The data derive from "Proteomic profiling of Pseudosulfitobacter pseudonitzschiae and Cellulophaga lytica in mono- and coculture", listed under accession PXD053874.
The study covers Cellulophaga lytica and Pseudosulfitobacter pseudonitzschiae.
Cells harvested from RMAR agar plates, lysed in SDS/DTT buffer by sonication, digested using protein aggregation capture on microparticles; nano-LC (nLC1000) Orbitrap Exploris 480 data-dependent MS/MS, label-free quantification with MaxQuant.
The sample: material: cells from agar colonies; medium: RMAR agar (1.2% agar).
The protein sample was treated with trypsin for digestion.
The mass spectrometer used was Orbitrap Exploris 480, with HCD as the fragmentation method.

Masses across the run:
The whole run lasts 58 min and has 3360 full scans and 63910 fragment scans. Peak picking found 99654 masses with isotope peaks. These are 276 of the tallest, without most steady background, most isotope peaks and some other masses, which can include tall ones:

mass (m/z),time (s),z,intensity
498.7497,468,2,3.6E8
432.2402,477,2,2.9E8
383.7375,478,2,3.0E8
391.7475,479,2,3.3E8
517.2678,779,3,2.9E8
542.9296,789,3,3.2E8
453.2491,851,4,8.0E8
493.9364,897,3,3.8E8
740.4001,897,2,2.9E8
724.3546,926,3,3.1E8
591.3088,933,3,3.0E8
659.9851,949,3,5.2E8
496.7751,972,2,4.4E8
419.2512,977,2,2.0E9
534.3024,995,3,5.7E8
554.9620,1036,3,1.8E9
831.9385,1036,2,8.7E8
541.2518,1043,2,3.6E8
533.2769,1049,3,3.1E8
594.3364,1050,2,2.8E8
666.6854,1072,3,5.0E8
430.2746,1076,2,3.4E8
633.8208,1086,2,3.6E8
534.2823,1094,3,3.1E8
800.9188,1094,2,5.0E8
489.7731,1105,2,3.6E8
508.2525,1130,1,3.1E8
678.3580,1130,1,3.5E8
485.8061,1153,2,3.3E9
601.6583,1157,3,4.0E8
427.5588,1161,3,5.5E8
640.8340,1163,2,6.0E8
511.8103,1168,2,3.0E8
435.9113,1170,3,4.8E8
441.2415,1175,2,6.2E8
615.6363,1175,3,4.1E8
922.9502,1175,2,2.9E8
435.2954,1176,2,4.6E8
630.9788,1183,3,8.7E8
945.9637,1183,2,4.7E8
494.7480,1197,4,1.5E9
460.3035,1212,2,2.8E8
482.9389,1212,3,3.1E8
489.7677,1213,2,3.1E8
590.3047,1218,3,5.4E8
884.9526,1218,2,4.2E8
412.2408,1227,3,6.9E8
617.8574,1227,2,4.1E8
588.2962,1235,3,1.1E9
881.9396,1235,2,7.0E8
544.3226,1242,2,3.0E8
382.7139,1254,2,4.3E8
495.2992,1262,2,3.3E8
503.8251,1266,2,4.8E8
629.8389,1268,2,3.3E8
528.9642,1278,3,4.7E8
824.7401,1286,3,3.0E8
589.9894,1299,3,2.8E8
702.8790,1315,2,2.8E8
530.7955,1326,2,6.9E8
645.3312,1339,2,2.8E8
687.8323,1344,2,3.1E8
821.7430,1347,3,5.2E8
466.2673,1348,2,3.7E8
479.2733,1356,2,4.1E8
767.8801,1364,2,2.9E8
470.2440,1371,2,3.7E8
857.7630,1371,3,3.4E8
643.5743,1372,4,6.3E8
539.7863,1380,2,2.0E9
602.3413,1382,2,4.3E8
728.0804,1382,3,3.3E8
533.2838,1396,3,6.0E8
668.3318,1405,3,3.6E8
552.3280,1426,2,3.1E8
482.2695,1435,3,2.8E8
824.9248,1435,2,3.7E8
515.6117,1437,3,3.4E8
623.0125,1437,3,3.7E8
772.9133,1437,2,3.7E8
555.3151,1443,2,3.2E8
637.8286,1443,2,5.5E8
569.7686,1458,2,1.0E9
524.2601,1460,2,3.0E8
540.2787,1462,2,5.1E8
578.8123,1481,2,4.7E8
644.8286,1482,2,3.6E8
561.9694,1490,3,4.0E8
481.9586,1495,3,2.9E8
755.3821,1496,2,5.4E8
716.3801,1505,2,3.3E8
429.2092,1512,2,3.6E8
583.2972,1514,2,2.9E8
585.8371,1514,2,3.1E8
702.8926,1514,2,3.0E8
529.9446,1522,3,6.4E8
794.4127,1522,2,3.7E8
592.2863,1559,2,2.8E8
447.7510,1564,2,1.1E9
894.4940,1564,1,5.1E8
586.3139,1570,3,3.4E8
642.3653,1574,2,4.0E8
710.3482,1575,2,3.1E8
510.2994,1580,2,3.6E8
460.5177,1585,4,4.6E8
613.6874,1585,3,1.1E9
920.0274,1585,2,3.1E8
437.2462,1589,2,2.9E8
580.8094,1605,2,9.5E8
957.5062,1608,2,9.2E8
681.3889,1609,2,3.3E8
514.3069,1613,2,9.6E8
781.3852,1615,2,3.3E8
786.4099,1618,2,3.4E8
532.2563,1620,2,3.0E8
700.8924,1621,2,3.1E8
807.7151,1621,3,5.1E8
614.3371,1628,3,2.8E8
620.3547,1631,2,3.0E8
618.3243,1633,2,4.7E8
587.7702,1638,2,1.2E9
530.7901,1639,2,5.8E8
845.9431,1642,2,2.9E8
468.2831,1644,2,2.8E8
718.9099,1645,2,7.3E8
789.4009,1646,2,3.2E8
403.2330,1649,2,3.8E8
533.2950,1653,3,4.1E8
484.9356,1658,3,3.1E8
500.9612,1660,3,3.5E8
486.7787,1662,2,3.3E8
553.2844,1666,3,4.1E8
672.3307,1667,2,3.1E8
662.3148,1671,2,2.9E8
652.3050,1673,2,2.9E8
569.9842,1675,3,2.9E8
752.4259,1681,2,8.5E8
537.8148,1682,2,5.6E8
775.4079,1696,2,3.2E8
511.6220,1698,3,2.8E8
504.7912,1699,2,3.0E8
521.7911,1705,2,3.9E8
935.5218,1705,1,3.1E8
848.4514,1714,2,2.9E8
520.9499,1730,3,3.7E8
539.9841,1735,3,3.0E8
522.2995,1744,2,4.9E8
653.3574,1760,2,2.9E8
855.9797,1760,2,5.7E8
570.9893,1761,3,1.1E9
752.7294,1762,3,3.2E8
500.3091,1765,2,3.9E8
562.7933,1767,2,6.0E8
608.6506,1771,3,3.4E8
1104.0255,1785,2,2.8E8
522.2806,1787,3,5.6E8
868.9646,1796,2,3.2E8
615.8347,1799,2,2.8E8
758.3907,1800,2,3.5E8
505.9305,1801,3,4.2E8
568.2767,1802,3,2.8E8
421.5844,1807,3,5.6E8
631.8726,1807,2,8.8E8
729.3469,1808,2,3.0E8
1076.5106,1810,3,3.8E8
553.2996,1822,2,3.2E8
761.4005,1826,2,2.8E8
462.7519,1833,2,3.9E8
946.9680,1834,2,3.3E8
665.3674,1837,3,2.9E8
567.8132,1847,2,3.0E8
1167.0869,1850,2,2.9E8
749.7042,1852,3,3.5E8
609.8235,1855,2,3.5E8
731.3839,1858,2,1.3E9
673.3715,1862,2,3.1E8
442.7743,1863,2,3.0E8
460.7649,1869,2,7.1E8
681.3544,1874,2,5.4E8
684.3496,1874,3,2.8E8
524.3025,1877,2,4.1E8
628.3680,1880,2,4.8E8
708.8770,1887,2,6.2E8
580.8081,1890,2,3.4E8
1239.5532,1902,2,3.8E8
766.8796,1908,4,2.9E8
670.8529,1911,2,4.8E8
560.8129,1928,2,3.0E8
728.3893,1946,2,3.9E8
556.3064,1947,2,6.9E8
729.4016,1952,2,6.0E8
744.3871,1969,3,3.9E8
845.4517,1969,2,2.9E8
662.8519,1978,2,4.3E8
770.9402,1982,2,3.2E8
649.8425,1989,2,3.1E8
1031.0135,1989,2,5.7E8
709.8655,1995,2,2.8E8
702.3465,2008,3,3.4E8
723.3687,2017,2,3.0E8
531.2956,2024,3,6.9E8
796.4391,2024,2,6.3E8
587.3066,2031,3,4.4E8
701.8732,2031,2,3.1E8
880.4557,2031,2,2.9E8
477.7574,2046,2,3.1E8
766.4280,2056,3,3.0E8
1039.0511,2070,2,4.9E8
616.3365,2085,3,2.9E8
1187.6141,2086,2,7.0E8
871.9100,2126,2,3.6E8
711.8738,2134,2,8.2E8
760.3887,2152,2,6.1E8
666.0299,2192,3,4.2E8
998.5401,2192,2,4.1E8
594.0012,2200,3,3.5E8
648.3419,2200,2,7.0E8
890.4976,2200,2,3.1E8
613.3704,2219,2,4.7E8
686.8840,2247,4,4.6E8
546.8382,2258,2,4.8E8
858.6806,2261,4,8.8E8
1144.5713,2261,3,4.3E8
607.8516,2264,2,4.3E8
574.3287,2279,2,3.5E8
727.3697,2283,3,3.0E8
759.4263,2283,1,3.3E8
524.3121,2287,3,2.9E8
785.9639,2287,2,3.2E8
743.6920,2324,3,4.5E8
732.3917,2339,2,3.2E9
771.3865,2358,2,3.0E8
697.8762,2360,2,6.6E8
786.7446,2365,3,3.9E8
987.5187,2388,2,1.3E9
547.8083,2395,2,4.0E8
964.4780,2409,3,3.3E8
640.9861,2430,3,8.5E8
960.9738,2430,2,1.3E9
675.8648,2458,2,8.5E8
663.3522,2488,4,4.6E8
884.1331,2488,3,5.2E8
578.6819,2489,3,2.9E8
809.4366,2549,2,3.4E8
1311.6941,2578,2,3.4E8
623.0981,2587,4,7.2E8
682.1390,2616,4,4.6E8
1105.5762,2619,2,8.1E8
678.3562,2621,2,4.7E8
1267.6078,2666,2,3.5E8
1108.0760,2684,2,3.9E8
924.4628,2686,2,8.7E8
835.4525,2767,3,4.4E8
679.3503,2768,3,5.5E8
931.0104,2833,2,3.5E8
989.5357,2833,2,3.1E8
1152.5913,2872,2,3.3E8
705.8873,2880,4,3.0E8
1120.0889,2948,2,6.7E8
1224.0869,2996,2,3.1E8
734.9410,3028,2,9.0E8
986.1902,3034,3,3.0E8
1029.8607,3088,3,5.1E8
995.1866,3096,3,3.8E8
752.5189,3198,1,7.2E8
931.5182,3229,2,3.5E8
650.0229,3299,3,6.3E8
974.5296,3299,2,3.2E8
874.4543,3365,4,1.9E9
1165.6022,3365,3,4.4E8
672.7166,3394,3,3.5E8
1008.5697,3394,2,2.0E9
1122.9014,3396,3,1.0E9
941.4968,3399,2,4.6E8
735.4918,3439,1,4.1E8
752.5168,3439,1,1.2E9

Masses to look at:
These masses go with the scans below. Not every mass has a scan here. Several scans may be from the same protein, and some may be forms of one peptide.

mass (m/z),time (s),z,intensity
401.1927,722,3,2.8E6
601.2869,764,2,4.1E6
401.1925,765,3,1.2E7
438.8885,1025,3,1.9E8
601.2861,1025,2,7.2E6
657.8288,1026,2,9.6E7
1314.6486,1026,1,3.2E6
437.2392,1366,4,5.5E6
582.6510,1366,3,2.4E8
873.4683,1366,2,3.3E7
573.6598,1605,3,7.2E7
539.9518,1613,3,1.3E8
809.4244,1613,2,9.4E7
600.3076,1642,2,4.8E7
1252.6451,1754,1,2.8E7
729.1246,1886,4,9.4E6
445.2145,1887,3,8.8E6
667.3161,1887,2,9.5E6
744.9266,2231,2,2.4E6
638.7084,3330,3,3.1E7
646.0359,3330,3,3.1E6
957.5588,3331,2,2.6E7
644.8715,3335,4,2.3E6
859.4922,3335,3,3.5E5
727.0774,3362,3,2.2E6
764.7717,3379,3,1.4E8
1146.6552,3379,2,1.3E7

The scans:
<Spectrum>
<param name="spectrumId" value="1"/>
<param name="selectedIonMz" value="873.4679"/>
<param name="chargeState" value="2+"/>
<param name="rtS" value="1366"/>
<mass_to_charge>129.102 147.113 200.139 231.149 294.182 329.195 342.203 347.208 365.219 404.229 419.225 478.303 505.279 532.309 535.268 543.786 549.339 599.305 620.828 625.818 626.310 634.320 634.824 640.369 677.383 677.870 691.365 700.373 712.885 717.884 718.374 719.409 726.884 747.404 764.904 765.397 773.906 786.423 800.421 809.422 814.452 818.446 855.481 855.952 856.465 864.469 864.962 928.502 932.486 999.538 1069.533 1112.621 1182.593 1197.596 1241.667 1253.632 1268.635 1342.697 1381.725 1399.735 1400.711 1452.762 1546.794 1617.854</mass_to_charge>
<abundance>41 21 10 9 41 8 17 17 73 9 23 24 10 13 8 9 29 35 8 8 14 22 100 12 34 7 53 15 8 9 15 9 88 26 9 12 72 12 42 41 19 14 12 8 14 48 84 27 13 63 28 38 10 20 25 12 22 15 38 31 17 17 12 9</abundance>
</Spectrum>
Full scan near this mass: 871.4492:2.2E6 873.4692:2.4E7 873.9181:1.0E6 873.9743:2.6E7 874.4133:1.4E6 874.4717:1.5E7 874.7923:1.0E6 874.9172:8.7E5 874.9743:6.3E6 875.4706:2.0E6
Assignment: KAFGTEIANHQAIAFK, 90%
Peak labels:
mz,ion
129.102,y1-H2O
147.113,y1
200.139,b2
294.182,y2
329.195,b3-H2O
347.208,b3
365.219,y3
404.229,b4
478.303,y4
505.279,b5
532.309,y5-NH3
549.339,y5
599.305,b11 2+
625.818,b12-H2O 2+
626.310,b12-NH3 2+
634.320,b6
634.824,b12 2+
691.365,b13 2+
700.373,y13 2+
717.884,b14-H2O 2+
718.374,b14-NH3 2+
719.409,a7
726.884,b14 2+
747.404,b7
764.904,y14-H2O 2+
765.397,y14-NH3 2+
773.906,y14 2+
800.421,b15 2+
809.422,y15 2+
814.452,y7
818.446,b8
864.469,prec-H2O 2+
864.962,prec-NH3 2+
928.502,y8
932.486,b9
999.538,y9
1069.533,b10
1112.621,y10
1197.596,b11
1241.667,y11
1268.635,b12
1381.725,b13
1399.735,y13
1452.762,b14
1546.794,y14
1617.854,y15

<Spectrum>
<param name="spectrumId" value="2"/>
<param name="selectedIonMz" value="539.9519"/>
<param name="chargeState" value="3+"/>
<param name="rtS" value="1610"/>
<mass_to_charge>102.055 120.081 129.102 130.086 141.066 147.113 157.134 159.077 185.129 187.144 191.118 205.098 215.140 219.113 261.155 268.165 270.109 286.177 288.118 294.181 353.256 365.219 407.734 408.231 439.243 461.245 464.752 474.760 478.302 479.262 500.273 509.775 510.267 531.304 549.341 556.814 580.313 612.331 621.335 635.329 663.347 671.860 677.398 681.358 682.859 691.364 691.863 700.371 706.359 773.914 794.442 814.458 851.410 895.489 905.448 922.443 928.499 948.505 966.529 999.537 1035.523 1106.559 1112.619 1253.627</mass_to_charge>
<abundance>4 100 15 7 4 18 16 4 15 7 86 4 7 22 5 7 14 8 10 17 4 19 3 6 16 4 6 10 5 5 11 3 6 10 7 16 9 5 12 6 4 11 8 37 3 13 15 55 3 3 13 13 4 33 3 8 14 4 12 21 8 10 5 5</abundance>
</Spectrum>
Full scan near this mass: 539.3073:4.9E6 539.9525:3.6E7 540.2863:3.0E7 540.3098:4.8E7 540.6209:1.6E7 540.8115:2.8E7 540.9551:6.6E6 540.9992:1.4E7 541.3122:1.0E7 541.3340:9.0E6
Against scan 1, the neutral mass is about 128.09 Da lighter. Recurring here: that scan's y3, y4, y5, y7, y8, y9, y10 and y13 2+. Shifted by that mass: that scan's b13 to 1253.627 (b12 here).
Assignment: AFGTEIANHQAIAFK, 99%
Peak labels:
mz,ion
102.055,immonium E
120.081,immonium F
129.102,y1-H2O
130.086,y1-NH3
141.066,GT-H2O internal
147.113,y1
157.134,IA-CO internal
159.077,GT internal
185.129,IA internal
191.118,a2
205.098,FG internal
219.113,b2
270.109,GTE-H2O internal
288.118,GTE internal
294.181,y2
365.219,y3
407.734,y7 2+
464.752,y8 2+
478.302,y4
500.273,y9 2+
549.341,y5
556.814,y10 2+
612.331,y11-H2O 2+
621.335,y11 2+
663.347,y12-NH3 2+
671.860,y12 2+
677.398,y6
691.364,y13-H2O 2+
691.863,y13-NH3 2+
700.371,y13 2+
814.458,y7
928.499,y8
999.537,y9
1112.619,y10
1253.627,b12

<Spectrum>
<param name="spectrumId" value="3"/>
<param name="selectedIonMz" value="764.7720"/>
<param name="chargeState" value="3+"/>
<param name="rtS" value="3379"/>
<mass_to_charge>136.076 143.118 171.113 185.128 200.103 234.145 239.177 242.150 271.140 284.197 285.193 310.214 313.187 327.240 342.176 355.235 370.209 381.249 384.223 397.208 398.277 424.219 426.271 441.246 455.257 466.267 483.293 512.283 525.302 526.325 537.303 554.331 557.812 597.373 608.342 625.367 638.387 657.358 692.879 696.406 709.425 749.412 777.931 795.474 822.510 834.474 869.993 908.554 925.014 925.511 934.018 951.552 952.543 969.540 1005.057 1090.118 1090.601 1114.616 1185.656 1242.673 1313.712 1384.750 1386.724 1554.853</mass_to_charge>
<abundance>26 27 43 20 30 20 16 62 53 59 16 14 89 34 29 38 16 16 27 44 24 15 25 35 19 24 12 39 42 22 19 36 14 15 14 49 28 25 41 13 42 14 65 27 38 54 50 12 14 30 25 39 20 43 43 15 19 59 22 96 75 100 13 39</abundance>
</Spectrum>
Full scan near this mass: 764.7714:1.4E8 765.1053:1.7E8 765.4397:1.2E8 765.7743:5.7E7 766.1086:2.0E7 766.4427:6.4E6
Assignment: IGIAAQALGIAAGAYELALKYSK, 99%
Peak labels:
mz,ion
136.076,immonium Y
143.118,a2
171.113,b2
185.128,IA internal
200.103,AQ internal
234.145,y2
242.150,GIA internal
271.140,AAQ internal
284.197,b3
313.187,QAL internal
327.240,a4
342.176,AAQA internal
355.235,b4
370.209,QALG internal
384.223,IAAQ internal
397.208,y3
398.277,a5
426.271,b5
525.302,y4
537.303,b6-NH3
554.331,b6
557.812,y9 2+
597.373,a7
608.342,b7-NH3
625.367,b7
638.387,y5
657.358,y12 2+
692.879,y13 2+
709.425,y6
777.931,y15 2+
795.474,b9
822.510,y7
834.474,y16 2+
869.993,y17 2+
908.554,b10
925.014,y18-H2O 2+
925.511,y18-NH3 2+
934.018,y18 2+
951.552,y8
969.540,y19 2+
1005.057,y20 2+
1090.118,y22 2+
1114.616,y9
1185.656,y10
1242.673,y11
1313.712,y12
1384.750,y13
1554.853,y15

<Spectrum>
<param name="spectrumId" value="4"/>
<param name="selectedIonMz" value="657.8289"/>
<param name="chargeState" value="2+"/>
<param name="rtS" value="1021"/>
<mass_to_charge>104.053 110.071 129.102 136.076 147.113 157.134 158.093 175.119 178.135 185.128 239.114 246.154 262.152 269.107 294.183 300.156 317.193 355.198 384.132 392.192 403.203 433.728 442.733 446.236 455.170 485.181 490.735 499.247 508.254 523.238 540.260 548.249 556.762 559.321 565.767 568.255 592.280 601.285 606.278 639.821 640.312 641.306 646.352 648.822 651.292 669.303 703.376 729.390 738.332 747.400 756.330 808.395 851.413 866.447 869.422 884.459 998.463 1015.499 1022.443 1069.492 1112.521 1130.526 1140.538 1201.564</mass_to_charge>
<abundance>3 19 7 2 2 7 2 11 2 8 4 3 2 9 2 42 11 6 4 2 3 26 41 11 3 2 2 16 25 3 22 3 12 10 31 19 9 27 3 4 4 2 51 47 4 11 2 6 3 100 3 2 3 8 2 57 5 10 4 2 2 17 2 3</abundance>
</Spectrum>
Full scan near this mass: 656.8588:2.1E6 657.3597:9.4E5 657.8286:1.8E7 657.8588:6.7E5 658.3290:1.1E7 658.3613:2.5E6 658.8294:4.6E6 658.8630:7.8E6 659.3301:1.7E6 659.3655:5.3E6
Assignment: LADMHTSIEAAR, 99%
Peak labels:
mz,ion
104.053,immonium M
110.071,immonium H
157.134,a2
158.093,y1-NH3
175.119,y1
185.128,b2
239.114,HT internal
246.154,y2
269.107,MH internal
300.156,b3
317.193,y3
384.132,DMH internal
433.728,y8-H2O 2+
442.733,y8 2+
446.236,y4
455.170,ADMH internal
485.181,DMHT internal
499.247,y9-H2O 2+
508.254,y9 2+
540.260,a5
556.762,y10-H2O 2+
559.321,y5
565.767,y10 2+
568.255,b5
592.280,y11-H2O 2+
601.285,y11 2+
641.306,a6
646.352,y6
648.822,prec-H2O 2+
651.292,b6-H2O
669.303,b6
729.390,y7-H2O
738.332,b7-H2O
747.400,y7
756.330,b7
851.413,b8-H2O
866.447,y8-H2O
869.422,b8
884.459,y8
998.463,b9
1015.499,y9
1069.492,b10
1112.521,y10-H2O
1130.526,y10
1140.538,b11
1201.564,y11

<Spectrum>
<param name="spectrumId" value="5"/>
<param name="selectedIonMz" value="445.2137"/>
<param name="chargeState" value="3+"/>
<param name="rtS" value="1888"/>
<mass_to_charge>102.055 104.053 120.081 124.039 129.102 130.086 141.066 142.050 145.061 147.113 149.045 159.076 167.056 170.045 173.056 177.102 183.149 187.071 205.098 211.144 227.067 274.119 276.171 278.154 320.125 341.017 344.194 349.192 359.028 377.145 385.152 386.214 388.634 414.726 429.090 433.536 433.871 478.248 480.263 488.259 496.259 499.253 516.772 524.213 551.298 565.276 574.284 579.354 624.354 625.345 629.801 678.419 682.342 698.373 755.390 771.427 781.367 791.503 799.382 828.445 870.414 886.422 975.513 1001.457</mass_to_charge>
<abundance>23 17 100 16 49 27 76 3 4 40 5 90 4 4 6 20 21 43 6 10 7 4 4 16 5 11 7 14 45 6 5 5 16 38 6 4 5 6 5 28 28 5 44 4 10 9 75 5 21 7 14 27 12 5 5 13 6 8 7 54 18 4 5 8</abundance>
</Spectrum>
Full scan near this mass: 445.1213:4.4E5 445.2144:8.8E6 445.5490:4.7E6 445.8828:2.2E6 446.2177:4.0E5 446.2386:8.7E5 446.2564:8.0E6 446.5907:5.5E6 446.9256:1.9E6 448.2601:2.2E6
Assignment: GEDGFGFKFAMK, 99%
Peak labels:
mz,ion
102.055,immonium E
104.053,immonium M
120.081,immonium F
129.102,y1-H2O
130.086,y1-NH3
145.061,DG-CO internal
147.113,y1
159.076,a2
173.056,DG internal
177.102,GF-CO internal
187.071,b2
205.098,GF internal
276.171,FK internal
278.154,y2
320.125,DGF internal
349.192,y3
377.145,DGFG internal
386.214,y6 2+
414.726,y7 2+
478.248,y4-H2O
480.263,FGFK internal
488.259,y8 2+
496.259,y4
516.772,y9 2+
565.276,y10-H2O 2+
574.284,y10 2+
624.354,y5
629.801,y11-H2O 2+
771.427,y6
828.445,y7
975.513,y8

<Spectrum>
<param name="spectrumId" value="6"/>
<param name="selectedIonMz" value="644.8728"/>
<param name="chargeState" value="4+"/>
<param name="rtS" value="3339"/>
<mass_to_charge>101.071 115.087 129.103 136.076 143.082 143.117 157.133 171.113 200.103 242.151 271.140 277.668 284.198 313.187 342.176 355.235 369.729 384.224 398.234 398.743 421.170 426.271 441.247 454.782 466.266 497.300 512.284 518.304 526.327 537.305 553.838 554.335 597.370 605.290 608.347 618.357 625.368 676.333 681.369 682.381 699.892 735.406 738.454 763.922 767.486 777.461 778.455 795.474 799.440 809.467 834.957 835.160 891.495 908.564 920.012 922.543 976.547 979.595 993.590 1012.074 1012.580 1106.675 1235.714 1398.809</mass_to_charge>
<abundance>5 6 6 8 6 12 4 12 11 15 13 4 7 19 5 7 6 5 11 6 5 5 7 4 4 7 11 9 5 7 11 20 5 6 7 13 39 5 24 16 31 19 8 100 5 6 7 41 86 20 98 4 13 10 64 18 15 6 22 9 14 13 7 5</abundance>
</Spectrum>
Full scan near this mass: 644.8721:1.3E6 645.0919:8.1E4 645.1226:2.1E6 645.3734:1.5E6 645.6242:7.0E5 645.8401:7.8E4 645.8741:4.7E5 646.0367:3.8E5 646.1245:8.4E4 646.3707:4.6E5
Relative to scan 3, this peptide measures about 284.17 Da heavier. The peaks in common include scan 3's b2, b3, b4, b5, b6, b7, b9 and b10. Moved by the same mass: scan 3's y2 to 518.304 (y4 here), y3 to 681.369 (y5 here), y4 to 809.467 (y6 here), y5 to 922.543 (y7 here), y6 to 993.590 (y8 here).
Assignment: IGIAAQALGIAAGAYELALKYSKQR, 99%
Peak labels:
mz,ion
101.071,immonium Q
115.087,AA-CO internal
136.076,immonium Y
143.082,AA internal
143.117,a2
171.113,b2
200.103,AQ internal
242.151,GIA internal
271.140,AAQ internal
284.198,b3
313.187,QAL internal
342.176,AAQA internal
355.235,b4
384.224,IAAQ internal
421.170,GAYE internal
426.271,b5
497.300,y8 2+
518.304,y4
537.305,b6-NH3
553.838,y9 2+
554.335,b6
597.370,a7
608.347,b7-NH3
618.357,y10 2+
625.368,b7
681.369,y5
699.892,y11 2+
735.406,y12 2+
738.454,b8
763.922,y13 2+
777.461,b9-H2O
778.455,b9-NH3
795.474,b9
799.440,y14 2+
809.467,y6
834.957,y15 2+
891.495,y16 2+
908.564,b10
920.012,y17 2+
922.543,y7
976.547,y18 2+
979.595,b11
993.590,y8
1012.074,y19 2+
1012.580,y19 2+ M+1
1106.675,y9
1235.714,y10

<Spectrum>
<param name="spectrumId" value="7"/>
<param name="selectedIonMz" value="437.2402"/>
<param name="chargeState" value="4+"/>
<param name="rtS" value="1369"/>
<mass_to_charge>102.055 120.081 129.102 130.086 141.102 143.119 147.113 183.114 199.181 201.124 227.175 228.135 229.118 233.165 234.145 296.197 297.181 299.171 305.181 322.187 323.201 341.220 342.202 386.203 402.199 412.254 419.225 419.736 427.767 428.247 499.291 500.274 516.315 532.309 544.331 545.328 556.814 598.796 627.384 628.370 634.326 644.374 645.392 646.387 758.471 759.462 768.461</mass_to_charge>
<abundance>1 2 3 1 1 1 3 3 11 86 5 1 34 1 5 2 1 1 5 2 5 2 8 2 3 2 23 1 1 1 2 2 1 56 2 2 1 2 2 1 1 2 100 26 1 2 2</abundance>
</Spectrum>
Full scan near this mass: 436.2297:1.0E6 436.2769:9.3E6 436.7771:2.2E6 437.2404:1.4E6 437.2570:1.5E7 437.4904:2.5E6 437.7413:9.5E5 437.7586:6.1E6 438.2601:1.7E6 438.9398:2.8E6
Relative to scan 2, this peptide measures about 128.10 Da heavier. Recurring here: scan 2's y1, y9 2+ and y10 2+.
Assignment: KAFGTEIANHQAIAFK, 90%
Peak labels:
mz,ion
102.055,immonium E
120.081,immonium F
129.102,y1-H2O
130.086,y1-NH3
147.113,y1
183.114,y3 2+
500.274,y9 2+
532.309,y5-NH3
556.814,y10 2+
634.326,b6
Another precursor seems to contribute: DLLINASK/2 at m/z 437.26, with b2 229.118, y2 234.145, y3 305.181, b3 342.202, y4 419.225, y6 645.392

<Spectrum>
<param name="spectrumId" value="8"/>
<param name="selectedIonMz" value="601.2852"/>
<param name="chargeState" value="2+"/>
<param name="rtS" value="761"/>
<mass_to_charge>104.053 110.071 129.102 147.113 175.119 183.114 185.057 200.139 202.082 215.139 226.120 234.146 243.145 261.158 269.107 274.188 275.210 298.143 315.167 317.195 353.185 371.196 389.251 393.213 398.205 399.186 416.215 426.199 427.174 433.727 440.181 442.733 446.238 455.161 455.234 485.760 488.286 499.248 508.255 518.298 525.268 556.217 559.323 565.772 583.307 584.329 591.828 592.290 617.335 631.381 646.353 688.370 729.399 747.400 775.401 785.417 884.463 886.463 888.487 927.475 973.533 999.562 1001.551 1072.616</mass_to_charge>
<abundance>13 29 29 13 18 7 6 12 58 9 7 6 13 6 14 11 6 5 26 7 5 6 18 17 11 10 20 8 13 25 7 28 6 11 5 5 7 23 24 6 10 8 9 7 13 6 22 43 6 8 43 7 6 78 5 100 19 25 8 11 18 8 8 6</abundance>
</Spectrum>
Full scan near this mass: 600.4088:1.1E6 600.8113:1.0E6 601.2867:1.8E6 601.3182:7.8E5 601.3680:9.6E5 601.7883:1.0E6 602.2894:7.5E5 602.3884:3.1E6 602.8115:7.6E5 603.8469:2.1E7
Against scan 4, the neutral mass is about 113.09 Da lighter. The peaks in common include scan 4's y4, y5, y6, y7, y8, y8 2+, y9 2+ and y10 2+. Moved by the same mass: scan 4's b6 to 556.217 (b5 here).
Assignment: ADMHTSIEAAR, 99%
Peak labels:
mz,ion
104.053,immonium M
110.071,immonium H
175.119,y1
269.107,MH internal
315.167,y6-NH3 2+
317.195,y3
433.727,y8-H2O 2+
442.733,y8 2+
446.238,y4
499.248,y9-H2O 2+
508.255,y9 2+
556.217,b5
559.323,y5
565.772,y10 2+
592.290,prec-H2O 2+
646.353,y6
729.399,y7-H2O
747.400,y7
884.463,y8

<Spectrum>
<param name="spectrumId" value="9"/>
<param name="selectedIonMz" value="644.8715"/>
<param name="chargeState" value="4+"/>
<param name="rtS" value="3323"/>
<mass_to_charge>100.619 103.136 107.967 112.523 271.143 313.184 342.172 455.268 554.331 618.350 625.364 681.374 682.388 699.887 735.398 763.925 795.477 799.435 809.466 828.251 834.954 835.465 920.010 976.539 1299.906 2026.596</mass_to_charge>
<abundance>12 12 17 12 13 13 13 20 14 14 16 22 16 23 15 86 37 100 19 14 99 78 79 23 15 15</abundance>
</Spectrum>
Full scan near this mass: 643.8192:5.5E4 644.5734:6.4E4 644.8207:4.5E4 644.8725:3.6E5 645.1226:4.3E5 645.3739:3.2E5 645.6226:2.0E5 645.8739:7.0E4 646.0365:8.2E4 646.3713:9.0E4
Same precursor as scan 6 and at about the same time. Shared peaks include scan 6's y10 2+, y11 2+, y12 2+, y13 2+, y14 2+, y15 2+, y17 2+ and y18 2+.
Assignment: IGIAAQALGIAAGAYELALKYSKQR, 99%
Peak labels:
mz,ion
313.184,QAL internal
554.331,b6
618.350,y10 2+
625.364,b7
681.374,y5
699.887,y11 2+
735.398,y12 2+
763.925,y13 2+
795.477,b9
799.435,y14 2+
809.466,y6
834.954,y15 2+
920.010,y17 2+
976.539,y18 2+

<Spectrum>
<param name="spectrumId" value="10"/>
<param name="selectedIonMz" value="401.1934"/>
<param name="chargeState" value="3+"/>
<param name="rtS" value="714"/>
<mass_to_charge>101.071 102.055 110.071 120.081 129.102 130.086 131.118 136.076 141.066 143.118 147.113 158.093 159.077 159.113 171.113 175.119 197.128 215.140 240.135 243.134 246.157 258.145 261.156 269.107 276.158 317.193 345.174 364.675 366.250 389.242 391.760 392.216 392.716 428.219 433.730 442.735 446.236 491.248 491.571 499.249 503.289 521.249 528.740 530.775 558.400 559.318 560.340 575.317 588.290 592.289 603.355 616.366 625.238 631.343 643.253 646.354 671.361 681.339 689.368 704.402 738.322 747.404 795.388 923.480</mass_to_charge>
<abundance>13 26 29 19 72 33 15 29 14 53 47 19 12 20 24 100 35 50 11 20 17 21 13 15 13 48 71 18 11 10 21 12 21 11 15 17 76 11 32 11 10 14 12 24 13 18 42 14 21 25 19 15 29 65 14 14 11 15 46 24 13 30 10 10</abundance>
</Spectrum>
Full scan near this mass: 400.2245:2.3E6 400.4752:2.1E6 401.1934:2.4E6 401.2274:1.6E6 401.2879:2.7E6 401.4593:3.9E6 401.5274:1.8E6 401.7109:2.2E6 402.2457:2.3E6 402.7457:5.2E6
Same neutral mass as scan 8, at another charge. Recurring here: that scan's y1, y3, y4, y5, y6, y7 and y8 2+.
Assignment: ADMHTSIEAAR, 99%
Peak labels:
mz,ion
102.055,immonium E
110.071,immonium H
158.093,y1-NH3
159.077,a2
175.119,y1
246.157,y2
317.193,y3
433.730,y8-H2O 2+
442.735,y8 2+
446.236,y4
499.249,y9-H2O 2+
559.318,y5
625.238,b6-H2O
643.253,b6
646.354,y6
738.322,b7-H2O
747.404,y7

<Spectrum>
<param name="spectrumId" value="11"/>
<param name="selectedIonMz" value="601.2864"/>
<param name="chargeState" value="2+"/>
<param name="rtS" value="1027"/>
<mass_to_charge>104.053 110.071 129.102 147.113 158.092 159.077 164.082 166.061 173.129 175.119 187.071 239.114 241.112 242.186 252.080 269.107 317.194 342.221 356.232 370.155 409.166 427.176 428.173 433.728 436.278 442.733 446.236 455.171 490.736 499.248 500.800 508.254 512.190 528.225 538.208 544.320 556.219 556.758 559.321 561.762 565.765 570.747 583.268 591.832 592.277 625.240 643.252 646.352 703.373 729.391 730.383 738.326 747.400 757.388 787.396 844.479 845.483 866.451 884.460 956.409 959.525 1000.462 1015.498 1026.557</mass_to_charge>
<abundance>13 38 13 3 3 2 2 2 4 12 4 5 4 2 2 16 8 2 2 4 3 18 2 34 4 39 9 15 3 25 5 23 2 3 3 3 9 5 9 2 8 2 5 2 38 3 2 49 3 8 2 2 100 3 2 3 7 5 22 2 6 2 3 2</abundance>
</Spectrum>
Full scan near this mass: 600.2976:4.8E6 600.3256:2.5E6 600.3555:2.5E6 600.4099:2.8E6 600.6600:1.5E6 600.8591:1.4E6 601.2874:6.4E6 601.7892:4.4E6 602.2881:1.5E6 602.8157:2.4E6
Same neutral mass as scan 10, in a different charge state, but 5 min later. Recurring here: that scan's b6, y1, y3, y4, y5, y6, y7 and y8 2+.
Assignment: ADMHTSIEAAR, 99%
Peak labels:
mz,ion
104.053,immonium M
110.071,immonium H
158.092,y1-NH3
159.077,a2
175.119,y1
187.071,b2
239.114,HT internal
241.112,MH-CO internal
269.107,MH internal
317.194,y3
370.155,MHT internal
427.176,a4
433.728,y8-H2O 2+
442.733,y8 2+
446.236,y4
455.171,b4
499.248,y9-H2O 2+
508.254,y9 2+
528.225,a5
538.208,b5-H2O
556.219,b5
556.758,y10-H2O 2+
559.321,y5
565.765,y10 2+
592.277,prec-H2O 2+
625.240,b6-H2O
643.252,b6
646.352,y6
729.391,y7-H2O
738.326,b7-H2O
747.400,y7
866.451,y8-H2O
884.460,y8
956.409,b9
1015.498,y9

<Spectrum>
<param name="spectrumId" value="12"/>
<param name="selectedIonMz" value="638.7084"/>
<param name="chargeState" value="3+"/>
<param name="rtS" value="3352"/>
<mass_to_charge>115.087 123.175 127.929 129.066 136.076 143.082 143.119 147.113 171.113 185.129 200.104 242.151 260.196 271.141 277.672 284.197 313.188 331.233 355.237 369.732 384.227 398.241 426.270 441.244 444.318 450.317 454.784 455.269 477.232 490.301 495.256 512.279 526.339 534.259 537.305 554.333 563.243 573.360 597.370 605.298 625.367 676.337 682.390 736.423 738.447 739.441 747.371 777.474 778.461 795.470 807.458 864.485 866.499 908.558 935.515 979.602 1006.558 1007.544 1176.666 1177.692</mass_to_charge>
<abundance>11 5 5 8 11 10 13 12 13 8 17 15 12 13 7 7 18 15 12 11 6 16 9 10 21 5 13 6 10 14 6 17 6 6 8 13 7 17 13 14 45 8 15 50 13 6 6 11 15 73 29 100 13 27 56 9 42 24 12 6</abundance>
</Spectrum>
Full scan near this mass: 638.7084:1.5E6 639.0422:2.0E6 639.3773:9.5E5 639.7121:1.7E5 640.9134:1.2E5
Compared with scan 3, this peptide measures about 378.19 Da lighter. Recurring here: scan 3's b2, b3, b4, b5, b6, b7, b9 and b10. Moved by the same mass: scan 3's y4 to 147.113 (y1 here), y5 to 260.196 (y2 here), y6 to 331.233 (y3 here), y7 to 444.318 (y4 here), y8 to 573.360 (y5 here).
Assignment: IGIAAQALGIAAGAYELALK, 99%
Peak labels:
mz,ion
115.087,AA-CO internal
129.066,AG internal
136.076,immonium Y
143.082,AA internal
143.119,a2
147.113,y1
171.113,b2
185.129,IA internal
200.104,AQ internal
242.151,GIA internal
260.196,y2
271.141,AAQ internal
284.197,b3
313.188,QAL internal
331.233,y3
355.237,b4
384.227,IAAQ internal
426.270,b5
444.318,y4
477.232,AYEL internal
537.305,b6-NH3
554.333,b6
573.360,y5
597.370,a7
625.367,b7
736.423,y6
738.447,b8
777.474,b9-H2O
795.470,b9
807.458,y7
864.485,y8
908.558,b10
935.515,y9
979.602,b11
1006.558,y10
1176.666,y12

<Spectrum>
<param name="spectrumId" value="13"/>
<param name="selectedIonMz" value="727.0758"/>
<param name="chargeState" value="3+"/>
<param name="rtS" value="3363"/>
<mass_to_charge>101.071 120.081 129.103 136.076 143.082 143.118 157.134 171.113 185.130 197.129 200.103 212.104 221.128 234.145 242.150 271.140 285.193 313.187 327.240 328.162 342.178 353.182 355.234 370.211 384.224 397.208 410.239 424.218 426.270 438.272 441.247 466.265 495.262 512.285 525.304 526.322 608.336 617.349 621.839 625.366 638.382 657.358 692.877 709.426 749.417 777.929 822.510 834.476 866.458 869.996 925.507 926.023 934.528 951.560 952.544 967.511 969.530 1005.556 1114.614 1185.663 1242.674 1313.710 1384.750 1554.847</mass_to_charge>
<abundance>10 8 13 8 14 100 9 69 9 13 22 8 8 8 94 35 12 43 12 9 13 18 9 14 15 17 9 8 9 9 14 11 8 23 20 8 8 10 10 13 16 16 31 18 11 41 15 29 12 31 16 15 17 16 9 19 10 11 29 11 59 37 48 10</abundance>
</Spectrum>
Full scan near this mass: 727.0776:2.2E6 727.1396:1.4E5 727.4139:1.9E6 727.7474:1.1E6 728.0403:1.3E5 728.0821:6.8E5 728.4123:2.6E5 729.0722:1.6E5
Against scan 3, the neutral mass is about 113.09 Da lighter. Recurring here: that scan's y12 2+, y13, y13 2+, y15, y15 2+, y16 2+, y17 2+ and y19 2+. Moved by the same mass: scan 3's b3 to 171.113 (b2 here), b4 to 242.150 (b3 here), b5 to 313.187 (b4 here), b6 to 441.247 (b5 here), b7 to 512.285 (b6 here).
Assignment: GIAAQALGIAAGAYELALKYSK, 99%
Peak labels:
mz,ion
101.071,immonium Q
129.103,y1-H2O
136.076,immonium Y
143.082,AA internal
143.118,a2
157.134,IA-CO internal
171.113,b2
185.130,IA internal
200.103,AQ internal
234.145,y2
242.150,b3
271.140,AAQ internal
285.193,a4
313.187,b4
342.178,AAQA internal
355.234,ALGI internal
370.211,QALG internal
384.224,IAAQ internal
397.208,y3
424.218,b5-NH3
441.247,b5
495.262,b6-NH3
512.285,b6
525.304,y4
608.336,b7-NH3
621.839,y11 2+
625.366,b7
638.382,y5
657.358,y12 2+
692.877,y13 2+
709.426,y6
749.417,y14 2+
777.929,y15 2+
822.510,y7
834.476,y16 2+
869.996,y17 2+
925.507,y18-NH3 2+
934.528,y8-NH3
951.560,y8
969.530,y19 2+
1114.614,y9
1185.663,y10
1242.674,y11
1313.710,y12
1384.750,y13
1554.847,y15

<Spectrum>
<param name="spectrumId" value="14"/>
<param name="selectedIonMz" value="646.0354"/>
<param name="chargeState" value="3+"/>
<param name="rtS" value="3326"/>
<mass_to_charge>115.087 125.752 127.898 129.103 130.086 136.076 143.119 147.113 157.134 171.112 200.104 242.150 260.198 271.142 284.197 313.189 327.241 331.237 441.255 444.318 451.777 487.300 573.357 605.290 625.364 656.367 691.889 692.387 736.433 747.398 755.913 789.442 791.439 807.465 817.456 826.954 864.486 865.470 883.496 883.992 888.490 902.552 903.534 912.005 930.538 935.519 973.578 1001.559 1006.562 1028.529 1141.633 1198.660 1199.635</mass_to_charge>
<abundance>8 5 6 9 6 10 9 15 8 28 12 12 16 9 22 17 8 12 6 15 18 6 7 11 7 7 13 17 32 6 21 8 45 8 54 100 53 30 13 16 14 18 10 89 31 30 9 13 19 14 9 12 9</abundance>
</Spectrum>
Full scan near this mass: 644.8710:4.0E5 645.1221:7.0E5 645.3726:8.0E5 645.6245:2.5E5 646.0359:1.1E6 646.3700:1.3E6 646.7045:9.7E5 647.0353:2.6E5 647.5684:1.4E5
Assignment: no reliable match

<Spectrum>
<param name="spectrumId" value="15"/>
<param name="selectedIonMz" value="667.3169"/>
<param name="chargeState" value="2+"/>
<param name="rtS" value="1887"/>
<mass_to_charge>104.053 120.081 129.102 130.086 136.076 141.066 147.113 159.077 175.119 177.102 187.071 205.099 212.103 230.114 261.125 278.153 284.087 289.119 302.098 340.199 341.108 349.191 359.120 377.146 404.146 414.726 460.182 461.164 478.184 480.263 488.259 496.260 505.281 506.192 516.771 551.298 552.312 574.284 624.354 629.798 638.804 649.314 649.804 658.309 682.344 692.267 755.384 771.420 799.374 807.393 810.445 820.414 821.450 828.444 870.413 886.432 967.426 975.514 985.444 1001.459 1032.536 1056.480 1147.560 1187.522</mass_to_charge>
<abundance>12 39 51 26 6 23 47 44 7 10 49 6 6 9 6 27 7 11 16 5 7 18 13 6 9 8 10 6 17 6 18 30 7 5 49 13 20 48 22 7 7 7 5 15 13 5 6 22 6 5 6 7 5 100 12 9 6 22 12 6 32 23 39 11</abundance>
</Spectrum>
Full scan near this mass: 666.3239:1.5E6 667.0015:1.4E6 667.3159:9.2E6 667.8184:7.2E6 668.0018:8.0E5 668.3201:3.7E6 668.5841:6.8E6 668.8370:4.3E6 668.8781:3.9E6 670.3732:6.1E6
Same neutral mass as scan 5, in a different charge state and at about the same time. Shared peaks include scan 5's y5, y6, y7, y7 2+, y8, y8 2+, y9 2+ and y10 2+.
Assignment: GEDGFGFKFAMK, 99%
Peak labels:
mz,ion
104.053,immonium M
120.081,immonium F
129.102,y1-H2O
130.086,y1-NH3
147.113,y1
159.077,a2
177.102,GF-CO internal
187.071,b2
205.099,GF internal
261.125,y2-NH3
278.153,y2
284.087,b3-H2O
302.098,b3
341.108,b4-H2O
349.191,y3
359.120,b4
377.146,DGFG internal
414.726,y7 2+
480.263,FGFK internal
488.259,y8 2+
496.260,y4
506.192,b5
516.771,y9 2+
574.284,y10 2+
624.354,y5
629.798,y11-H2O 2+
638.804,y11 2+
658.309,prec-H2O 2+
692.267,b7-H2O
771.420,y6
828.444,y7
967.426,b9-H2O
975.514,y8
985.444,b9
1032.536,y9
1056.480,b10
1147.560,y10
1187.522,b11

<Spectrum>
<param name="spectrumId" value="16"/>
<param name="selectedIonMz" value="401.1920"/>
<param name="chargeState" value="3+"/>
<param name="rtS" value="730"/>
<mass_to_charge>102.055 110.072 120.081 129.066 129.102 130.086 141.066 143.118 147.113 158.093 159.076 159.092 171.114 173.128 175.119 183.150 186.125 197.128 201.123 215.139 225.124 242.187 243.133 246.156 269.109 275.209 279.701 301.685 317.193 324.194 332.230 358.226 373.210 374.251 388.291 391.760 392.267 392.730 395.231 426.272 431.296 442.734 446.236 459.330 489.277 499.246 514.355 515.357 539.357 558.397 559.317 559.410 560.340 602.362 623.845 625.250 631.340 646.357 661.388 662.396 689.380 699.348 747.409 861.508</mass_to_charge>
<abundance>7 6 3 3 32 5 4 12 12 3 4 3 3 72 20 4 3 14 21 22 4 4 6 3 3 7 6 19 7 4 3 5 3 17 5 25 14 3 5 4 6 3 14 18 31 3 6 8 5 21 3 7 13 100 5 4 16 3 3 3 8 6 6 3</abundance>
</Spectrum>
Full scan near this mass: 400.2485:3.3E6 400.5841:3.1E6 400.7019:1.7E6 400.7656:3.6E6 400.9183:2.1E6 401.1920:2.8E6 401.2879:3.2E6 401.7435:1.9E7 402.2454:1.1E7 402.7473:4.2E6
The same neutral mass as scan 8, at another charge. The peaks in common include that scan's y1, y3, y4, y5, y6 and y8 2+.
Assignment: ADMHTSIEAAR, 90%
Peak labels:
mz,ion
102.055,immonium E
110.072,immonium H
158.093,y1-NH3
159.076,a2
175.119,y1
246.156,y2
317.193,y3
442.734,y8 2+
446.236,y4
499.246,y9-H2O 2+
559.317,y5
646.357,y6

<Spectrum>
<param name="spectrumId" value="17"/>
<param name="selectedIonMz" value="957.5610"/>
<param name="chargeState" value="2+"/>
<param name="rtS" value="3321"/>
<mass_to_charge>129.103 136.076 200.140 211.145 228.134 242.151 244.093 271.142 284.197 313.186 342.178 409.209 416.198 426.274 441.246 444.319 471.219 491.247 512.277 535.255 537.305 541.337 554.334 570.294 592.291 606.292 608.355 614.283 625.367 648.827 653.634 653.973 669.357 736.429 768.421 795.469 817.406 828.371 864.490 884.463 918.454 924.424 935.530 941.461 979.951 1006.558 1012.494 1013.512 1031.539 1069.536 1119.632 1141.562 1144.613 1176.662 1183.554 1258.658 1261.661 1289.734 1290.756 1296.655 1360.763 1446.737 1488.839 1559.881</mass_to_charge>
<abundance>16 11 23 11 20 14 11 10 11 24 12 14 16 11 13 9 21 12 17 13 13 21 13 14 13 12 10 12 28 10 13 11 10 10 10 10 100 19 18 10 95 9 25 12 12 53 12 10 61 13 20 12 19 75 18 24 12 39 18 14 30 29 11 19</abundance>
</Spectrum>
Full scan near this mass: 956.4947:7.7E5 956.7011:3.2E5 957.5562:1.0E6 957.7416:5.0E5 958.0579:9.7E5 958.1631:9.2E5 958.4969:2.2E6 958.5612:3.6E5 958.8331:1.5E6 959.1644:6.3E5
The same neutral mass as scan 12, in a different charge state. Recurring here: that scan's b7, b9, y4, y6, y8, y9, y10 and y12.
Assignment: IGIAAQALGIAAGAYELALK, 99%
Peak labels:
mz,ion
129.103,y1-H2O
136.076,immonium Y
242.151,GIA internal
271.142,AAQ internal
284.197,b3
313.186,QAL internal
342.178,AAQA internal
426.274,b5
444.319,y4
537.305,b6-NH3
554.334,b6
625.367,b7
736.429,y6
795.469,b9
864.490,y8
935.530,y9
1006.558,y10
1119.632,y11
1176.662,y12
1289.734,y13
1360.763,y14
1488.839,y15
1559.881,y16

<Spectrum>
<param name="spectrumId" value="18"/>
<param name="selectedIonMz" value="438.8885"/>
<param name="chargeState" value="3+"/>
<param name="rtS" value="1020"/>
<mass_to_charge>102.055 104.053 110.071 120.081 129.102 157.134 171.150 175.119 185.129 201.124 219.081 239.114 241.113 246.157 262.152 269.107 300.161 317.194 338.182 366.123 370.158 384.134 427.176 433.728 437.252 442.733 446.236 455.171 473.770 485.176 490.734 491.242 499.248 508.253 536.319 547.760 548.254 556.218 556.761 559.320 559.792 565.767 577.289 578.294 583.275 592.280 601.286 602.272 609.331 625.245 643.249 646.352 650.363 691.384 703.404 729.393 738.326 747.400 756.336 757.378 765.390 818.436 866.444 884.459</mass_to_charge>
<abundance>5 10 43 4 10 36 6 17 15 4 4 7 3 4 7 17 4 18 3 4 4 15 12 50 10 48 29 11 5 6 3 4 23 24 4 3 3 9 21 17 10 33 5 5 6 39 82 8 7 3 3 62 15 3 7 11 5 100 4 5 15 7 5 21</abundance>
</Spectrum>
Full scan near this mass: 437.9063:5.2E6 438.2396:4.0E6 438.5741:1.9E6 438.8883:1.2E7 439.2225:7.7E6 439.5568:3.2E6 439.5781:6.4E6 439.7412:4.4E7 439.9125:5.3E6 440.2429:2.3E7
The same neutral mass as scan 4, in a different charge state and at about the same time. Recurring here: scan 4's y5, y6, y7, y8, y8 2+, y9 2+, y10 2+ and y11 2+.
Assignment: LADMHTSIEAAR, 99%
Peak labels:
mz,ion
102.055,immonium E
104.053,immonium M
110.071,immonium H
157.134,a2
175.119,y1
185.129,b2
201.124,SI internal
239.114,HT internal
241.113,MH-CO internal
246.157,y2
269.107,MH internal
317.194,y3
370.158,MHT internal
384.134,DMH internal
433.728,y8-H2O 2+
442.733,y8 2+
446.236,y4
455.171,ADMH internal
490.734,b9-H2O 2+
499.248,y9-H2O 2+
508.253,y9 2+
556.761,y10-H2O 2+
559.320,y5
565.767,y10 2+
592.280,y11-H2O 2+
601.286,y11 2+
646.352,y6
729.393,y7-H2O
738.326,b7-H2O
747.400,y7
756.336,b7
866.444,y8-H2O
884.459,y8
Another precursor seems to contribute: LDNVVYR/2 at m/z 439.74, with y2 338.182, y3 437.252, y4 536.319, y5 650.363, y6 765.390

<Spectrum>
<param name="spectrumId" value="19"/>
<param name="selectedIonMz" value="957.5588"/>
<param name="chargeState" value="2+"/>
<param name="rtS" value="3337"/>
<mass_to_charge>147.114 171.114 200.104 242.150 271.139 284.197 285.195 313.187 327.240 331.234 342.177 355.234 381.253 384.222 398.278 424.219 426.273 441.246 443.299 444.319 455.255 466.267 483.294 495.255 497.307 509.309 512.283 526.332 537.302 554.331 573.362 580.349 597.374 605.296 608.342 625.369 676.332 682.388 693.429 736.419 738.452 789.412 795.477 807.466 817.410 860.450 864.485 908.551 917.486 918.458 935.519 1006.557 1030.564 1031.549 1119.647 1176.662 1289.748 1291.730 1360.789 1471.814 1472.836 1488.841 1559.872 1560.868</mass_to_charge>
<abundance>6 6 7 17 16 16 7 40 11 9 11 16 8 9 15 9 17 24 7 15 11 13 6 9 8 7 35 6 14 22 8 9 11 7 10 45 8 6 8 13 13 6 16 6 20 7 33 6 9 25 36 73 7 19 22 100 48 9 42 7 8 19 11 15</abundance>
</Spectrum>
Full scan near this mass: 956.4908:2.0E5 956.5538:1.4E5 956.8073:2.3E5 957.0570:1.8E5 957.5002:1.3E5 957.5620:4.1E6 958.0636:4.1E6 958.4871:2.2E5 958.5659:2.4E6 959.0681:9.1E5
The same neutral mass as scan 12, in a different charge state and at about the same time. Recurring here: scan 12's y4, y5, y6, y7, y8, y9, y10 and y12.
Assignment: IGIAAQALGIAAGAYELALK, 99%
Peak labels:
mz,ion
147.114,y1
171.114,b2
200.104,AQ internal
242.150,GIA internal
271.139,AAQ internal
284.197,b3
313.187,QAL internal
327.240,a4
331.234,y3
342.177,AAQA internal
355.234,b4
398.278,a5
426.273,b5
444.319,y4
526.332,a6
537.302,b6-NH3
554.331,b6
573.362,y5
597.374,a7
608.342,b7-NH3
625.369,b7
736.419,y6
738.452,b8
795.477,b9
807.466,y7
864.485,y8
908.551,b10
935.519,y9
1006.557,y10
1119.647,y11
1176.662,y12
1289.748,y13
1360.789,y14
1471.814,y15-NH3
1488.841,y15
1559.872,y16
1560.868,y16 M+1

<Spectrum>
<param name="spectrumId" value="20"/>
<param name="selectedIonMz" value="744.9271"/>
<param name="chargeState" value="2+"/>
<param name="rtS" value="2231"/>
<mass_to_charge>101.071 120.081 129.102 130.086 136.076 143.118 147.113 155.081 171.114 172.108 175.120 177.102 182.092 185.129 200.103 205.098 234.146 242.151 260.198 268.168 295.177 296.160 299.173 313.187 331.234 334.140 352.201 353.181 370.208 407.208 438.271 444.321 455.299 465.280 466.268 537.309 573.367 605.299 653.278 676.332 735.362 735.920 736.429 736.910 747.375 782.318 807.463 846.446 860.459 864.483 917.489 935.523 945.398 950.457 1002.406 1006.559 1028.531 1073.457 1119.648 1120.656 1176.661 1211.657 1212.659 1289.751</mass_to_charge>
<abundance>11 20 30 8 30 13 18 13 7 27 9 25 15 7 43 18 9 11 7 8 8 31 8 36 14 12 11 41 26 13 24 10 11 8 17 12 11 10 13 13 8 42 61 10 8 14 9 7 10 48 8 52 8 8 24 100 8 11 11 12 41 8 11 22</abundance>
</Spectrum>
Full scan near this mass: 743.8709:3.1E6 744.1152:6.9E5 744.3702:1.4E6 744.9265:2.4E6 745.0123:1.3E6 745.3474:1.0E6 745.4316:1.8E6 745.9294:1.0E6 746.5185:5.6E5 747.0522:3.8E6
Against scan 19, this peptide measures about 425.26 Da lighter. The peaks in common include that scan's y6, y7, y8, y9, y10, y11, y12 and y13. Shifted by that mass: that scan's b7 to 200.103 (b2 here), b8 to 313.187 (b3 here), b9 to 370.208 (b4 here).
Assignment: QALGIAAGAYELALK, 99%
Peak labels:
mz,ion
101.071,a1
129.102,y1-H2O
130.086,y1-NH3
136.076,immonium Y
143.118,LG-CO internal
147.113,y1
171.114,LG internal
172.108,a2
182.092,b2-H2O
185.129,AL internal
200.103,b2
242.151,ALG internal
260.198,y2
295.177,b3-H2O
296.160,b3-NH3
313.187,b3
331.234,y3
352.201,b4-H2O
353.181,b4-NH3
370.208,b4
444.321,y4
465.280,b5-H2O
466.268,b5-NH3
537.309,b6-NH3
573.367,y5
735.920,prec-H2O 2+
736.429,y6
807.463,y7
864.483,y8
935.523,y9
1006.559,y10
1119.648,y11
1120.656,y11 M+1
1176.661,y12
1211.657,b13-H2O
1212.659,b13-H2O M+1
1289.751,y13

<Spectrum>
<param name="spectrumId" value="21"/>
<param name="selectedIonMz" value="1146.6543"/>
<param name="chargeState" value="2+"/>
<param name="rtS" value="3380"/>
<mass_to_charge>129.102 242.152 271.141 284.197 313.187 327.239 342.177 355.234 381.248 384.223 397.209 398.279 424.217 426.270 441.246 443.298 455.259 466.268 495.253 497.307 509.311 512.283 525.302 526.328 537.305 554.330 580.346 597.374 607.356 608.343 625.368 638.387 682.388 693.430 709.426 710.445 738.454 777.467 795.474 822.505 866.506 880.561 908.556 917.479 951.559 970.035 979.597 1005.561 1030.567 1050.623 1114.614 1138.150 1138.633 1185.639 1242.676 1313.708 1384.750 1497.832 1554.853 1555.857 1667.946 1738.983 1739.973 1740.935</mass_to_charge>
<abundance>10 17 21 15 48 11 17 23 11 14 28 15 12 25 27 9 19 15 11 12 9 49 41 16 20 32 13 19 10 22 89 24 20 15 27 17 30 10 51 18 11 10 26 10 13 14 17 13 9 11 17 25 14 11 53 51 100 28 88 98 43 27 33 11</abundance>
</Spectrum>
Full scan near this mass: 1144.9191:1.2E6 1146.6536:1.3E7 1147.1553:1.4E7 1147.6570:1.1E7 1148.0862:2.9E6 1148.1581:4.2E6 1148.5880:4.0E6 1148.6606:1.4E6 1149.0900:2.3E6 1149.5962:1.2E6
The same neutral mass as scan 3, in a different charge state and at about the same time. Shared peaks include that scan's y6, y7, y8, y9, y11, y12, y13 and y15.
Assignment: IGIAAQALGIAAGAYELALKYSK, 99%
Peak labels:
mz,ion
129.102,y1-H2O
242.152,GIA internal
271.141,AAQ internal
284.197,b3
313.187,QAL internal
327.239,a4
342.177,AAQA internal
355.234,b4
384.223,IAAQ internal
397.209,y3
398.279,a5
426.270,b5
525.302,y4
537.305,b6-NH3
554.330,b6
597.374,a7
607.356,b7-H2O
608.343,b7-NH3
625.368,b7
638.387,y5
709.426,y6
738.454,b8
777.467,b9-H2O
795.474,b9
822.505,y7
880.561,a10
908.556,b10
951.559,y8
979.597,b11
1050.623,b12
1114.614,y9
1138.150,prec-NH3 2+
1242.676,y11
1313.708,y12
1384.750,y13
1497.832,y14
1554.853,y15
1555.857,y15 M+1
1667.946,y16
1738.983,y17
1739.973,y17 M+1

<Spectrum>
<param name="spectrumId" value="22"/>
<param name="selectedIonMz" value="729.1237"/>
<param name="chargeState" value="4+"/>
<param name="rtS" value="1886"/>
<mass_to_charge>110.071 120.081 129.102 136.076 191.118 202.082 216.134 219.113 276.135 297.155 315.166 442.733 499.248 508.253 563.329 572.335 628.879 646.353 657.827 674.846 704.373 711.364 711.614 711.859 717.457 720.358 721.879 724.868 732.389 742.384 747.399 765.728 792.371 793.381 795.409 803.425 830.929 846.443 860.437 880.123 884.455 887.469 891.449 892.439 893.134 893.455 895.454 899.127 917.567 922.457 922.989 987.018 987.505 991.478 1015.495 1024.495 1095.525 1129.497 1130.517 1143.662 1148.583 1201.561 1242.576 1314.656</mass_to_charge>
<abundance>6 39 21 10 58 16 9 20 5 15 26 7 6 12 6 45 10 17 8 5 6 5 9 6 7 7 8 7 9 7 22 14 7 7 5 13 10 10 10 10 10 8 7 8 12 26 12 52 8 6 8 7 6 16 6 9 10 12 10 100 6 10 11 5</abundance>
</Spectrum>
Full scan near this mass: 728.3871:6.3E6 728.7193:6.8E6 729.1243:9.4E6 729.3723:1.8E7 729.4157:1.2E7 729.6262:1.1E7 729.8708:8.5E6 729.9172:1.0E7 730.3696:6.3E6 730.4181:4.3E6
Against scan 18, this peptide measures about 1598.82 Da heavier. Shared peaks include that scan's y6, y7, y8, y8 2+ and y9 2+.
Assignment: AFGTEIANHQAIAFKLADMHTSIEAAR, 99%
Peak labels:
mz,ion
110.071,immonium H
120.081,immonium F
191.118,a2
219.113,b2
276.135,b3
315.166,y6-NH3 2+
442.733,y8 2+
499.248,y9-H2O 2+
508.253,y9 2+
646.353,y6
657.827,y12 2+
711.364,y26 4+
711.614,y26 4+ M+1
711.859,y26 4+ M+2
721.879,y13 2+
724.868,prec-NH3 4+
747.399,y7
765.728,y21 3+
795.409,y14 2+
803.425,y22 3+
830.929,y15 2+
846.443,y23 3+
880.123,y24 3+
884.455,y8
887.469,y16 2+
899.127,y25 3+
922.989,y17 2+
987.018,y18 2+
1015.495,y9
1130.517,y10
1201.561,y11
1314.656,y12

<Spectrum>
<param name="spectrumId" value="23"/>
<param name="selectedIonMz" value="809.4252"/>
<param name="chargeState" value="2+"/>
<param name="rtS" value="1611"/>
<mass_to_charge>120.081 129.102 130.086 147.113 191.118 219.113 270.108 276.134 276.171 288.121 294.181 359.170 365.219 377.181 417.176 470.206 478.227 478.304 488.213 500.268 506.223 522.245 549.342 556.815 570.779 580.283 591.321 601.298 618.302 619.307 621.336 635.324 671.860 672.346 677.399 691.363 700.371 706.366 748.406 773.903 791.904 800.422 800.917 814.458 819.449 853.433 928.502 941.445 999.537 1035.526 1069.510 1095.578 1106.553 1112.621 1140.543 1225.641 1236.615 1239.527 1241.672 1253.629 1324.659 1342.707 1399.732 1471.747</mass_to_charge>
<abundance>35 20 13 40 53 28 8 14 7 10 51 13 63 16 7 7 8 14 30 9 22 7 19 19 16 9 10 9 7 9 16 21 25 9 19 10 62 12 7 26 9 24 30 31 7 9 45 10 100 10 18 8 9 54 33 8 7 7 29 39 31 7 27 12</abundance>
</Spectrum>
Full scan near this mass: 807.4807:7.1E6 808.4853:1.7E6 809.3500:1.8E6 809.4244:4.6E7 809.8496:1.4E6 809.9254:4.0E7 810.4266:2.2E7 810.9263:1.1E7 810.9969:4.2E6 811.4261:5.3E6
The same neutral mass as scan 2, at another charge and at about the same time. The peaks in common include that scan's y8, y9, y9 2+, y10, y10 2+, y11 2+, y12 2+ and y13 2+.
Assignment: AFGTEIANHQAIAFK, 99%
Peak labels:
mz,ion
120.081,immonium F
129.102,y1-H2O
130.086,y1-NH3
147.113,y1
191.118,a2
219.113,b2
270.108,GTE-H2O internal
276.134,b3
276.171,y2-H2O
288.121,GTE internal
294.181,y2
359.170,b4-H2O
365.219,y3
377.181,b4
478.227,a5
478.304,y4
488.213,b5-H2O
500.268,y9 2+
506.223,b5
549.342,y5
556.815,y10 2+
570.779,b11 2+
601.298,b6-H2O
619.307,b6
621.336,y11 2+
671.860,y12 2+
677.399,y6
691.363,y13-H2O 2+
700.371,y13 2+
773.903,y14 2+
800.422,prec-H2O 2+
800.917,prec-NH3 2+
814.458,y7
928.502,y8
941.445,b9
999.537,y9
1069.510,b10
1112.621,y10
1140.543,b11
1225.641,a12
1241.672,y11
1253.629,b12
1324.659,b13
1342.707,y12
1399.732,y13
1471.747,b14

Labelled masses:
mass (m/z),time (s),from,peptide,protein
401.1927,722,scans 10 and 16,ADMHTSIEAAR,Cyclohex-1-ene-1-carbonyl-CoA dehydrogenase (F0RDU7)
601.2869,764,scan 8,ADMHTSIEAAR,Cyclohex-1-ene-1-carbonyl-CoA dehydrogenase (F0RDU7)
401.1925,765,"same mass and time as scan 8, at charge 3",ADMHTSIEAAR,Cyclohex-1-ene-1-carbonyl-CoA dehydrogenase (F0RDU7)
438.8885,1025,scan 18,LADMHTSIEAAR,Cyclohex-1-ene-1-carbonyl-CoA dehydrogenase (F0RDU7)
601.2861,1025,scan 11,ADMHTSIEAAR,Cyclohex-1-ene-1-carbonyl-CoA dehydrogenase (F0RDU7)
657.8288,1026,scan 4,LADMHTSIEAAR,Cyclohex-1-ene-1-carbonyl-CoA dehydrogenase (F0RDU7)
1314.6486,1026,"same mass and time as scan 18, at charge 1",LADMHTSIEAAR,Cyclohex-1-ene-1-carbonyl-CoA dehydrogenase (F0RDU7)
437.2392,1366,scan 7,KAFGTEIANHQAIAFK,Cyclohex-1-ene-1-carbonyl-CoA dehydrogenase (F0RDU7)
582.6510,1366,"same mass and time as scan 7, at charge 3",KAFGTEIANHQAIAFK,Cyclohex-1-ene-1-carbonyl-CoA dehydrogenase (F0RDU7)
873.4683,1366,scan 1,KAFGTEIANHQAIAFK,Cyclohex-1-ene-1-carbonyl-CoA dehydrogenase (F0RDU7)
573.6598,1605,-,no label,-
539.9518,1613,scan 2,AFGTEIANHQAIAFK,Cyclohex-1-ene-1-carbonyl-CoA dehydrogenase (F0RDU7)
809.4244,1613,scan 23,AFGTEIANHQAIAFK,Cyclohex-1-ene-1-carbonyl-CoA dehydrogenase (F0RDU7)
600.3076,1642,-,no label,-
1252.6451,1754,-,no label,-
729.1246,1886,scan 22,AFGTEIANHQAIAFKLADMHTSIEAAR,Cyclohex-1-ene-1-carbonyl-CoA dehydrogenase (F0RDU7)
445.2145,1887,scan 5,GEDGFGFKFAMK,Cyclohex-1-ene-1-carbonyl-CoA dehydrogenase (F0RDU7)
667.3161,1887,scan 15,GEDGFGFKFAMK,Cyclohex-1-ene-1-carbonyl-CoA dehydrogenase (F0RDU7)
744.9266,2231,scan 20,QALGIAAGAYELALK,Cyclohex-1-ene-1-carbonyl-CoA dehydrogenase (F0RDU7)
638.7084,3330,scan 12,IGIAAQALGIAAGAYELALK,Cyclohex-1-ene-1-carbonyl-CoA dehydrogenase (F0RDU7)
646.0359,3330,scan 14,no label,-
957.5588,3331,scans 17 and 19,IGIAAQALGIAAGAYELALK,Cyclohex-1-ene-1-carbonyl-CoA dehydrogenase (F0RDU7)
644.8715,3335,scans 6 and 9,IGIAAQALGIAAGAYELALKYSKQR,Cyclohex-1-ene-1-carbonyl-CoA dehydrogenase (F0RDU7)
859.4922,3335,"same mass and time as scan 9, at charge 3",IGIAAQALGIAAGAYELALKYSKQR,Cyclohex-1-ene-1-carbonyl-CoA dehydrogenase (F0RDU7)
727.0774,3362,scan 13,GIAAQALGIAAGAYELALKYSK,Cyclohex-1-ene-1-carbonyl-CoA dehydrogenase (F0RDU7)
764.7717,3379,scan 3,IGIAAQALGIAAGAYELALKYSK,Cyclohex-1-ene-1-carbonyl-CoA dehydrogenase (F0RDU7)
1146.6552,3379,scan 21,IGIAAQALGIAAGAYELALKYSK,Cyclohex-1-ene-1-carbonyl-CoA dehydrogenase (F0RDU7)

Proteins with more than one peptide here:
- Scans 1, 2, 3, 4, 5, 6, 7, 8, 9, 10, 11, 12, 13, 15, 16, 17, 18, 19, 20, 21, 22 and 23: 11 peptides of Cyclohex-1-ene-1-carbonyl-CoA dehydrogenase (Celly_2036, F0RDU7). These scans cover residues 226-237 and 244-296 of its 380 residues.